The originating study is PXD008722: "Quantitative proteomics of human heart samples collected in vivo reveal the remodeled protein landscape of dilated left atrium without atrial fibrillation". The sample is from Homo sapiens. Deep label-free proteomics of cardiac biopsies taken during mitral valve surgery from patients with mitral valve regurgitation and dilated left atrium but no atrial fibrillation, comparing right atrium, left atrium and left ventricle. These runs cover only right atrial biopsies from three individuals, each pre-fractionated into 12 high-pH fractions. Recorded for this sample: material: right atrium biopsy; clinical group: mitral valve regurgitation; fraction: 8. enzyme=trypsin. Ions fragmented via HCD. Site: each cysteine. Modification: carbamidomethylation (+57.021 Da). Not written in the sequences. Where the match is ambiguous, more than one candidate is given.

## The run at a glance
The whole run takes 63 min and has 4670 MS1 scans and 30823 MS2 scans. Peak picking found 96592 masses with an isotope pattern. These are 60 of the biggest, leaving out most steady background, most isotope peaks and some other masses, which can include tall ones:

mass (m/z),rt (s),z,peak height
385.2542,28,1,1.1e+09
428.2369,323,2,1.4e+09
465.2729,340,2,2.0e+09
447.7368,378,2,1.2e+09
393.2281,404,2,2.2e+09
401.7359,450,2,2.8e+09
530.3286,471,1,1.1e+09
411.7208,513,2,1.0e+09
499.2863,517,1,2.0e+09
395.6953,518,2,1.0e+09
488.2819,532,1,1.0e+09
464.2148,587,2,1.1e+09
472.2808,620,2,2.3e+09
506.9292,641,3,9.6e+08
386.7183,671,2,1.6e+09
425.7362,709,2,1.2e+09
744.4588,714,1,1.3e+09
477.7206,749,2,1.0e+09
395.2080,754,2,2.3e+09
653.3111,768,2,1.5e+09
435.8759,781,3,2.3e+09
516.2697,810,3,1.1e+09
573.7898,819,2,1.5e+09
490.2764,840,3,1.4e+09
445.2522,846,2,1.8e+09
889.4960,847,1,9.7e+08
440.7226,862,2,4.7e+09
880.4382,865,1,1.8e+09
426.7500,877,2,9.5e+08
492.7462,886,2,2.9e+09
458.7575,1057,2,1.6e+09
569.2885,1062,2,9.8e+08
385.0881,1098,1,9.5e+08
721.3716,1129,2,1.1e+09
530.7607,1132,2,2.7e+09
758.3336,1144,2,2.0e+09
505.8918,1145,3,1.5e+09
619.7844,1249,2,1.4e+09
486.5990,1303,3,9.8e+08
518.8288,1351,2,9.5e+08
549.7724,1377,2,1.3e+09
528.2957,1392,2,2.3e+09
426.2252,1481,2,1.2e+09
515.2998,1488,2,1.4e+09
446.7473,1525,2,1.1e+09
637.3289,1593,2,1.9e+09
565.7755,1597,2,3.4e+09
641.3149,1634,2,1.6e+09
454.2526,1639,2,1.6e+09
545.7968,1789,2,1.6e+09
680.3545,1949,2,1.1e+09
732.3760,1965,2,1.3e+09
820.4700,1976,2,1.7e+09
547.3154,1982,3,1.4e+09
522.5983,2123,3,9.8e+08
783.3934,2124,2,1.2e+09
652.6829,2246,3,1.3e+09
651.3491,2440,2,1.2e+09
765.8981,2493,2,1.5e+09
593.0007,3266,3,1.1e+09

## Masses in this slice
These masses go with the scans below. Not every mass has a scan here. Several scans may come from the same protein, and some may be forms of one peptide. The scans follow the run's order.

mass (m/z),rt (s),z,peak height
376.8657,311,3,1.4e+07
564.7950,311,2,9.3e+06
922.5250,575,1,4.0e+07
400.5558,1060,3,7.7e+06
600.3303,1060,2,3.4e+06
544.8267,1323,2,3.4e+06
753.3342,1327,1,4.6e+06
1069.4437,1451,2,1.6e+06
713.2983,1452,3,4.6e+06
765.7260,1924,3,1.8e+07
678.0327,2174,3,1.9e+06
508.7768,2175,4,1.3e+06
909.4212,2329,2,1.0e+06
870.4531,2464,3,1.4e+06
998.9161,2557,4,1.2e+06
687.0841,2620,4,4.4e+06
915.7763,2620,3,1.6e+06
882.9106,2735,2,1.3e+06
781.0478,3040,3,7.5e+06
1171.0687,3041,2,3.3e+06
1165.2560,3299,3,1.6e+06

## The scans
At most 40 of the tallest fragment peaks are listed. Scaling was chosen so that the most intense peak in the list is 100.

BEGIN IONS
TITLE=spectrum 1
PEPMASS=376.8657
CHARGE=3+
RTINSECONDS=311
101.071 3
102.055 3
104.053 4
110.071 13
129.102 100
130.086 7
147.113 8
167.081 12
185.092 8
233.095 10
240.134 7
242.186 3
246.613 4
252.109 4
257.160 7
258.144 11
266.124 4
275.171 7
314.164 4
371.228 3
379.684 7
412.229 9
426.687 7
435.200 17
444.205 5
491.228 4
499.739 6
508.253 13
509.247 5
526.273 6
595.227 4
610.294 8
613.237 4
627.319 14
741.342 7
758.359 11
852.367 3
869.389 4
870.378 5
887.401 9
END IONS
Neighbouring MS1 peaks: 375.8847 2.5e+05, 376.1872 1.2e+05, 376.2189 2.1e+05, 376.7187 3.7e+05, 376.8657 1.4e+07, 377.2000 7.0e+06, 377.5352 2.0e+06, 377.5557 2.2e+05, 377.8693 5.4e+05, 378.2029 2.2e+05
Fragment matches:
101.071: Q immonium
102.055: E immonium
104.053: M immonium
110.071: H immonium
129.102: y1-H2O
130.086: y1-NH3
147.113: y1
233.095: int. MT
242.186: b2
252.109: int. NH
257.160: y2-H2O
258.144: y2-NH3
266.124: int. HQ
275.171: y2
314.164: y5^2
371.228: b3
379.684: y6^2
412.229: y3
435.200: y7-H2O^2
444.205: y7^2
499.739: y8-NH3^2
508.253: y8^2
509.247: y4-NH3
526.273: y4
610.294: y5-NH3
627.319: y5
758.359: y6
869.389: y7-H2O
870.378: y7-NH3
887.401: y7
Top hit: LKEMTNHQK (prob. 99%)

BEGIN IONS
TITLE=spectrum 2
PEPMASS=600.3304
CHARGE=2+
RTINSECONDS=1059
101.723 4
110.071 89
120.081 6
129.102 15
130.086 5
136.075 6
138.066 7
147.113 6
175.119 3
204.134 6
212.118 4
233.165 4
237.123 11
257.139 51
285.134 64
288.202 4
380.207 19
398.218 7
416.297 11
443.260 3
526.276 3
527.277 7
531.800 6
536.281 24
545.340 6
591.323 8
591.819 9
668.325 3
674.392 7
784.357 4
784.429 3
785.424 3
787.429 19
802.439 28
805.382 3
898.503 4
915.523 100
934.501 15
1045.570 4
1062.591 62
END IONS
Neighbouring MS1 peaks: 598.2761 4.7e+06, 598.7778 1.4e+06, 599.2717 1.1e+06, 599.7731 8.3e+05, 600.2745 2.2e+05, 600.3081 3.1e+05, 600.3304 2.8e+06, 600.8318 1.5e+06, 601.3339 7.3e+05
Fragment matches:
110.071: H immonium
120.081: F immonium
129.102: y1-H2O
130.086: y1-NH3
147.113: y1
257.139: a2
285.134: b2
380.207: b3-H2O
398.218: b3
416.297: y3
526.276: b4
527.277: b8^2
531.800: y8^2
545.340: y4
591.323: precursor-H2O^2
591.819: precursor-NH3^2
784.357: b6
784.429: y6-H2O
802.439: y6
898.503: y7-NH3
915.523: y7
1045.570: y8-NH3
1062.591: y8
Top hit: HFLQEELRK (prob. 99%)

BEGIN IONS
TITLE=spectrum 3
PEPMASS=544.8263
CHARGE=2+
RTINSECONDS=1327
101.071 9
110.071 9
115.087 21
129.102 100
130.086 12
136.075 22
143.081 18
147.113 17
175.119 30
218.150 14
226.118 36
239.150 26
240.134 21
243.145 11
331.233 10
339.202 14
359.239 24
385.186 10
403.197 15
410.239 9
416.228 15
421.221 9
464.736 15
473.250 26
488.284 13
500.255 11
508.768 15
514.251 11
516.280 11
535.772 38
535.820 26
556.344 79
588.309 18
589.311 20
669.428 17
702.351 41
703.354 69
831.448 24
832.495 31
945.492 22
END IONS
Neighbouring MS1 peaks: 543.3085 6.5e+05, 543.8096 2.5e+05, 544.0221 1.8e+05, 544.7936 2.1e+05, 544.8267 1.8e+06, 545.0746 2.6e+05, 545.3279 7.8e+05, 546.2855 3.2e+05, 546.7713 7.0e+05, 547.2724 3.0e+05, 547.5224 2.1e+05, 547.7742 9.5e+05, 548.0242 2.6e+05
Fragment matches:
101.071: a1
129.102: y1-H2O
130.086: y1-NH3
136.075: Y immonium
147.113: y1
218.150: y2
239.150: b2-H2O
240.134: b2-NH3
331.233: y3
339.202: int. LPQ
403.197: b3-NH3
410.239: int. PQLA
516.280: b4-NH3
535.820: precursor-H2O^2
556.344: y5
669.428: y6
832.495: y7
Top hit: QKYLPQLAK (prob. 99%)

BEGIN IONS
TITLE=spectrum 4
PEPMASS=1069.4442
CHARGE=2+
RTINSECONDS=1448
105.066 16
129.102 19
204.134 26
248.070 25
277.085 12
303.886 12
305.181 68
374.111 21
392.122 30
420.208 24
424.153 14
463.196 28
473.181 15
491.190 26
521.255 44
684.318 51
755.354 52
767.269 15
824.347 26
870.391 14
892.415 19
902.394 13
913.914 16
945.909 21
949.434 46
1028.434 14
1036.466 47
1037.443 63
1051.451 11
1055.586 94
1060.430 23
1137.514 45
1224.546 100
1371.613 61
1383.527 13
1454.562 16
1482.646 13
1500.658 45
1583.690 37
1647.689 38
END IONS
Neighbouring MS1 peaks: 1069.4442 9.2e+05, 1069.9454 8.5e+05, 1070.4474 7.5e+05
Fragment matches:
129.102: y1-H2O
204.134: y2
248.070: b2
277.085: int. M(ox)E
305.181: y3
374.111: b4-H2O
392.122: b4
420.208: y4
424.153: int. M(ox)EF
463.196: a5
473.181: b5-H2O
491.190: b5
521.255: y5
684.318: y6
755.354: y7
767.269: b7
824.347: y15^2
870.391: y17-CH4SO^2
892.415: y8
902.394: y17^2
913.914: y18-CH4SO^2
945.909: y18^2
949.434: y9
1036.466: y10
1037.443: precursor-CH4SO^2
1060.430: precursor-H2O^2
1137.514: y11
1224.546: y12
1371.613: y13
1383.527: b13
1454.562: b14
1482.646: y14-H2O
1500.658: y14
1583.690: y15-CH4SO
1647.689: y15
Top hit: SCSGVM(ox)EFSTSGHAYTDTGK (prob. 99%)

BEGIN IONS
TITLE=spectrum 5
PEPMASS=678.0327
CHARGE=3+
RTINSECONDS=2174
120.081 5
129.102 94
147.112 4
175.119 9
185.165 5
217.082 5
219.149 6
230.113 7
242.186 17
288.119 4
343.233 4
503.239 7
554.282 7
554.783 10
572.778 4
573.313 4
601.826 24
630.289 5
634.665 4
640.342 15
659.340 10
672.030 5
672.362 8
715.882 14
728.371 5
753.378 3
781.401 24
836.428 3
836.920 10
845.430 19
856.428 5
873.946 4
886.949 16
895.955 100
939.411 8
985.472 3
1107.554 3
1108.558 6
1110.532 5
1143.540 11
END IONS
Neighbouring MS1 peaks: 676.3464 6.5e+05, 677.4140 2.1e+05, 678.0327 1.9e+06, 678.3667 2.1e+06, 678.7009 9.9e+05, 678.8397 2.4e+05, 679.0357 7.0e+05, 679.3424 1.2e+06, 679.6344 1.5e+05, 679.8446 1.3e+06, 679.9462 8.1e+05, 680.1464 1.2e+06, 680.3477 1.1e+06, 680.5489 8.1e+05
Fragment matches:
175.119: y1
230.113: int. TQ
242.186: b2
343.233: b3
573.313: y5-NH3
601.826: y10^2
659.340: y11^2
672.030: precursor-H2O^3
672.362: precursor-NH3^3
715.882: y12^2
781.401: y13^2
836.428: y14-H2O^2
836.920: y14-NH3^2
845.430: y14^2
886.949: y15-H2O^2
895.955: y15^2
Top hit: LKTQMLDQEELLASTRR (prob. 90%)

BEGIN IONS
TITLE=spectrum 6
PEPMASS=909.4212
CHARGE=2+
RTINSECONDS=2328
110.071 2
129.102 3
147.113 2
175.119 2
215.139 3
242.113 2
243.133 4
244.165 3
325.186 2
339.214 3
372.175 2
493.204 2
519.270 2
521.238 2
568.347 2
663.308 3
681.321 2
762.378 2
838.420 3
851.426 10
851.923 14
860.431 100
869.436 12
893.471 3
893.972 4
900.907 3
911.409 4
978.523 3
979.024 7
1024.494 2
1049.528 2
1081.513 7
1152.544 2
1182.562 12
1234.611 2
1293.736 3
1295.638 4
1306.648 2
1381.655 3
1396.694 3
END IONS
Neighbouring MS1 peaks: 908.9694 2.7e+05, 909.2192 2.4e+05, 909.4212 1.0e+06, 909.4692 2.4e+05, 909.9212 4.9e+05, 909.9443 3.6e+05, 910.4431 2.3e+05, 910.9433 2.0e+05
Fragment matches:
175.119: y1
215.139: int. EL-CO
243.133: int. EL
339.214: b3-H3PO4
519.270: y4
860.431: precursor-H3PO4^2
900.907: precursor-NH3^2
1152.544: y10
1381.655: y12
Top hit: RLS(ph)TQFTAANELACR (prob. 65%) / something else (prob. 35%)

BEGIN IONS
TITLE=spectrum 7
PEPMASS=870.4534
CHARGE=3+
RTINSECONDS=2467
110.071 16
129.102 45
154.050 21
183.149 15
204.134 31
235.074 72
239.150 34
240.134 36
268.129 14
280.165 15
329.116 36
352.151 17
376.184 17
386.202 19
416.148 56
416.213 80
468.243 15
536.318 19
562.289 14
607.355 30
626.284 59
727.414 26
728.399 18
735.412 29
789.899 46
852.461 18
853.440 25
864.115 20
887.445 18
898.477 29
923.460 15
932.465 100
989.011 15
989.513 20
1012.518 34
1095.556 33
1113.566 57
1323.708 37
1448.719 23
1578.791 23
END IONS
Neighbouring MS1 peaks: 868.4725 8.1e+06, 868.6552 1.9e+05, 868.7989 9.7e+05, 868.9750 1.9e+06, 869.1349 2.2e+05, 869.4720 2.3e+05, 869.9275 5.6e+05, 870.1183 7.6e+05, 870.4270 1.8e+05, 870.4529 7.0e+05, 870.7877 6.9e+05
Fragment matches:
110.071: H immonium
129.102: y1-H2O
204.134: y2
239.150: b2-H2O
240.134: b2-NH3
376.184: int. EVF
386.202: b3
416.213: y4
468.243: b4-NH3
562.289: y10^2
727.414: b6-H2O
728.399: b6-NH3
789.899: y15^2
864.115: precursor-H2O^3
887.445: y8
923.460: y18-H2O^2
932.465: y18^2
989.011: y19^2
989.513: y19^2 iso1
1578.791: y15
Top hit: QKEVFLPSTPGLGMHVEVKDPDGK via the M+1 peak (prob. 90%)

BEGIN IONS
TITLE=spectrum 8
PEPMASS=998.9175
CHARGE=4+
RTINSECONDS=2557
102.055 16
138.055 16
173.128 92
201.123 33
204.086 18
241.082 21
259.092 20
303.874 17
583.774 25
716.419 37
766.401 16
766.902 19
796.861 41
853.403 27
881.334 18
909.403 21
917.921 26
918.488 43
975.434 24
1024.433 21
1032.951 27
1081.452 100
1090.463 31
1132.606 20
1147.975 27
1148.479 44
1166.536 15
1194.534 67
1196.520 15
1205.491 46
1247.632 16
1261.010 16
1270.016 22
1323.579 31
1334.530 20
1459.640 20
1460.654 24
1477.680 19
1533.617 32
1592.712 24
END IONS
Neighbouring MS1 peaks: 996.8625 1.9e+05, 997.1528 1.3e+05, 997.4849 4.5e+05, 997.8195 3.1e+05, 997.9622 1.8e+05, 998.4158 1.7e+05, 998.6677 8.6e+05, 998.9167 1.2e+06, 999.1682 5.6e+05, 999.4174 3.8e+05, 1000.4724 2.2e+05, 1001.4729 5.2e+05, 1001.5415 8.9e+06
Fragment matches: none
Top hit: no peptide assigned

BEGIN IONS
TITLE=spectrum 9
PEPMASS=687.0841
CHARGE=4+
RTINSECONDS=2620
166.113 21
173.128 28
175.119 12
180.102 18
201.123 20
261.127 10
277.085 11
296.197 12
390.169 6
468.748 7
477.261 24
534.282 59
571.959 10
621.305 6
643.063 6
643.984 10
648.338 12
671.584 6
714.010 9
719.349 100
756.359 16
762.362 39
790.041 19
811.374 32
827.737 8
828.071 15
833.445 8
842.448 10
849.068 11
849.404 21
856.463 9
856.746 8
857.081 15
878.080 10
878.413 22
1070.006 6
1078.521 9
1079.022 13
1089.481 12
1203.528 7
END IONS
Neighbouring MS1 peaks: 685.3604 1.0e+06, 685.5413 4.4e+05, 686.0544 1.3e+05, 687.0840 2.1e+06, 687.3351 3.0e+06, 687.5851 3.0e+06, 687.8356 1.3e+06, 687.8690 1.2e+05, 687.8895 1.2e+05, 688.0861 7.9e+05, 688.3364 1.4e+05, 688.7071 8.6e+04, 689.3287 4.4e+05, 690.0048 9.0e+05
Fragment matches:
166.113: y2^2
173.128: a2
175.119: y1
201.123: b2
261.127: int. LM(ox)
277.085: int. M(ox)E
296.197: b3-H2O
390.169: int. LM(ox)E
468.748: y8-NH3^2
477.261: y8^2
534.282: y9^2
571.959: y14^3
643.984: y16^3
648.338: y11^2
719.349: y18^3
762.362: y19^3
811.374: y20^3
849.068: y21^3
849.404: y21^3 iso1
856.463: y7
878.080: y22^3
878.413: y22^3 iso1
1070.006: y18-NH3^2
1078.521: y18^2
1079.022: y18^2 iso1
Top hit: LSLM(ox)EPESEFRDIDNPPAEVERR (prob. 99%)

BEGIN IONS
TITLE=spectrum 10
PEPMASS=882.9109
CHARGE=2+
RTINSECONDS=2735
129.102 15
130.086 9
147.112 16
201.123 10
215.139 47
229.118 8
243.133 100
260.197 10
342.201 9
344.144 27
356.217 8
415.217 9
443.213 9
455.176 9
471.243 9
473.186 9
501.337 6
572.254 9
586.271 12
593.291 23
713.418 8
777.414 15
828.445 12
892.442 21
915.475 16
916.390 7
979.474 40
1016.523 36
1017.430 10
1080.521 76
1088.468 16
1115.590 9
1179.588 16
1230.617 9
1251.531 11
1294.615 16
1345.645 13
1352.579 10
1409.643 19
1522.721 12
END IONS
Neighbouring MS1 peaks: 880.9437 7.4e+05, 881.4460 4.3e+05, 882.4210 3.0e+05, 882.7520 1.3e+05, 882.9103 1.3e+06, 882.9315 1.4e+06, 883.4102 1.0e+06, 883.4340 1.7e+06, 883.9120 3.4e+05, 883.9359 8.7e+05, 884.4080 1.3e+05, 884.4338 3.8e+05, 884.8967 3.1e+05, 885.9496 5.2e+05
Fragment matches:
129.102: y1-H2O
130.086: y1-NH3
147.112: y1
215.139: a2
243.133: b2
342.201: b3
593.291: y5
916.390: y7
1017.430: y8
1088.468: y9
1251.531: y10
1352.579: y11
Top hit: IEVATYATCYPDFSK (prob. 99%)

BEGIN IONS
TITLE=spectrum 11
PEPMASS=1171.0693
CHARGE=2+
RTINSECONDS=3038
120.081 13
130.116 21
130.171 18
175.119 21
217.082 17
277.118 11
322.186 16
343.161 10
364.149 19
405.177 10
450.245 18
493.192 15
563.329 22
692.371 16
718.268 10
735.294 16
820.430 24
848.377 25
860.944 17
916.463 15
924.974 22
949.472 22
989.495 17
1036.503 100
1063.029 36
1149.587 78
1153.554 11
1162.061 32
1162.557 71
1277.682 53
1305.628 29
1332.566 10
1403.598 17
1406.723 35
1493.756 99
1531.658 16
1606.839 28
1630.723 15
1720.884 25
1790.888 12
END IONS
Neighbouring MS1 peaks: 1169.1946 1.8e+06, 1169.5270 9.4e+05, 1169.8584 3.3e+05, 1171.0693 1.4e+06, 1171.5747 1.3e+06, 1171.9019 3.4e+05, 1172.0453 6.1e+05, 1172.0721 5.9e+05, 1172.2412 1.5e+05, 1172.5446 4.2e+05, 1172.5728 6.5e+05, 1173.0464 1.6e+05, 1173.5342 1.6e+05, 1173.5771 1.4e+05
Fragment matches:
120.081: F immonium
175.119: y1
217.082: b2
277.118: int. EF
322.186: y2
364.149: b3
405.177: int. FEQ
450.245: y3
493.192: b4
563.329: y4
692.371: y5
718.268: b6-NH3
735.294: b6
820.430: y6
848.377: b7
860.944: y14^2
916.463: y15-NH3^2
924.974: y15^2
949.472: y7
989.495: y16^2
1036.503: y8
1063.029: y17^2
1149.587: y9
1162.061: precursor-H2O^2
1162.557: precursor-NH3^2
1277.682: y10
1305.628: b11
1406.723: y11
1493.756: y12
1606.839: y13
1720.884: y14
Top hit: SEFEQNLSEKLSEQELQFR (prob. 99%)
Probably co-isolated: NDLQLQVQAEQDNLNDAEER (2+, m/z 1171.55): b3 343.161, y11 1332.566, y12 1403.598, y13 1531.658, y14 1630.723

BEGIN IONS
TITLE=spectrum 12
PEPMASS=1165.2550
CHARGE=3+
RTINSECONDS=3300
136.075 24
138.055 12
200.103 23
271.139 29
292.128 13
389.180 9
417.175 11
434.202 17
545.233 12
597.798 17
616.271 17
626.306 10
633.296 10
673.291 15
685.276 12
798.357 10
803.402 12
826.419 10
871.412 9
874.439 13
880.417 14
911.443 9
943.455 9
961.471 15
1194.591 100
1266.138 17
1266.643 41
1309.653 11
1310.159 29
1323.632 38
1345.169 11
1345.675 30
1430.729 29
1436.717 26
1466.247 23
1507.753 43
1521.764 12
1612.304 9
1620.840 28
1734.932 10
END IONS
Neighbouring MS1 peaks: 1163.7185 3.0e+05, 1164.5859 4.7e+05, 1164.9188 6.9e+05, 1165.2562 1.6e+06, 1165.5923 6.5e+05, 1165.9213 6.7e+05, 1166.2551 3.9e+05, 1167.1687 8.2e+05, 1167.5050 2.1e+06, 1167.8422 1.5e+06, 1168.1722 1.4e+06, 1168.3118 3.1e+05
Fragment matches:
136.075: Y immonium
200.103: b2
271.139: b3
292.128: int. YQ
417.175: b4-NH3
434.202: b4
545.233: b5-NH3
597.798: y10^2
616.271: b6-NH3
626.306: y4
633.296: b6
673.291: b7-NH3
685.276: int. PENSEQ
803.402: b8
826.419: y6
874.439: b9
943.455: b10-H2O
961.471: b10
1194.591: y10
1266.138: y22^2
1266.643: y22^2 iso1
1309.653: y23^2
1310.159: y23^2 iso1
1323.632: y11
1345.169: y24^2
1345.675: y24^2 iso1
1436.717: y12
1507.753: y13
1620.840: y14
Top hit: QAAYQAGLASPENSEQLIIALEPEAASIYCRK via the M+2 peak (prob. 60%) / QAAYQAGLASPEN(deam)SEQLIIALEPEAASIYCRK via the M+1 peak (prob. 25%) / QAAYQAGLASPENSEQ(deam)LIIALEPEAASIYCRK via the M+1 peak (prob. 5%)
A deamidated peptide is hard to tell from a heavier isotope of the unmodified one.

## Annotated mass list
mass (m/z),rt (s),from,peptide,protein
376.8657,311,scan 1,LKEMTNHQK,KIF5B
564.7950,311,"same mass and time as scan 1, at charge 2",LKEMTNHQK,KIF5B
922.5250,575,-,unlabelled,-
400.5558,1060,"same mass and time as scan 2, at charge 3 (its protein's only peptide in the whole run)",HFLQEELRK,GRAMD4 (rests on one peptide)
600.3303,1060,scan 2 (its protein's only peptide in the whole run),HFLQEELRK,GRAMD4 (rests on one peptide)
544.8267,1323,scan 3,QKYLPQLAK,GCDH
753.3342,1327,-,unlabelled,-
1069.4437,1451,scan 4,SCSGVM(ox)EFSTSGHAYTDTGK,a variant or close relative of VDAC3
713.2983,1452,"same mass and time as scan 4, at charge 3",SCSGVM(ox)EFSTSGHAYTDTGK,a variant or close relative of VDAC3
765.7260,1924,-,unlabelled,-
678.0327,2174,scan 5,LKTQMLDQEELLASTRR,KIF5B
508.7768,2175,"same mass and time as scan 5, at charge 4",LKTQMLDQEELLASTRR,KIF5B
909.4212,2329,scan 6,RLS(ph)TQFTAANELACR (uncertain),"PLIN1, if the peptide is right"
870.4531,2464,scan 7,QKEVFLPSTPGLGMHVEVKDPDGK via the M+1 peak,TMED4
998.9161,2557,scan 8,unlabelled,-
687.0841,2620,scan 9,LSLM(ox)EPESEFRDIDNPPAEVERR,PLIN1
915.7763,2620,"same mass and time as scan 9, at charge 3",LSLM(ox)EPESEFRDIDNPPAEVERR,PLIN1
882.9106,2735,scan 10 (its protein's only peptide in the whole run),IEVATYATCYPDFSK,TNFAIP2 (rests on one peptide)
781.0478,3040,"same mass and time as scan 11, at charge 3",SEFEQNLSEKLSEQELQFR,IMMT
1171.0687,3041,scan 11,SEFEQNLSEKLSEQELQFR,IMMT
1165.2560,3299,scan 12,QAAYQAGLASPENSEQLIIALEPEAASIYCRK via the M+2 peak (uncertain),HSPA12A

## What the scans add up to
- Scans 1 and 5: 2 peptides of Kinesin-1 heavy chain (KIF5B, P33176). These scans cover residues 449-465 and 540-548 of its 963 residues.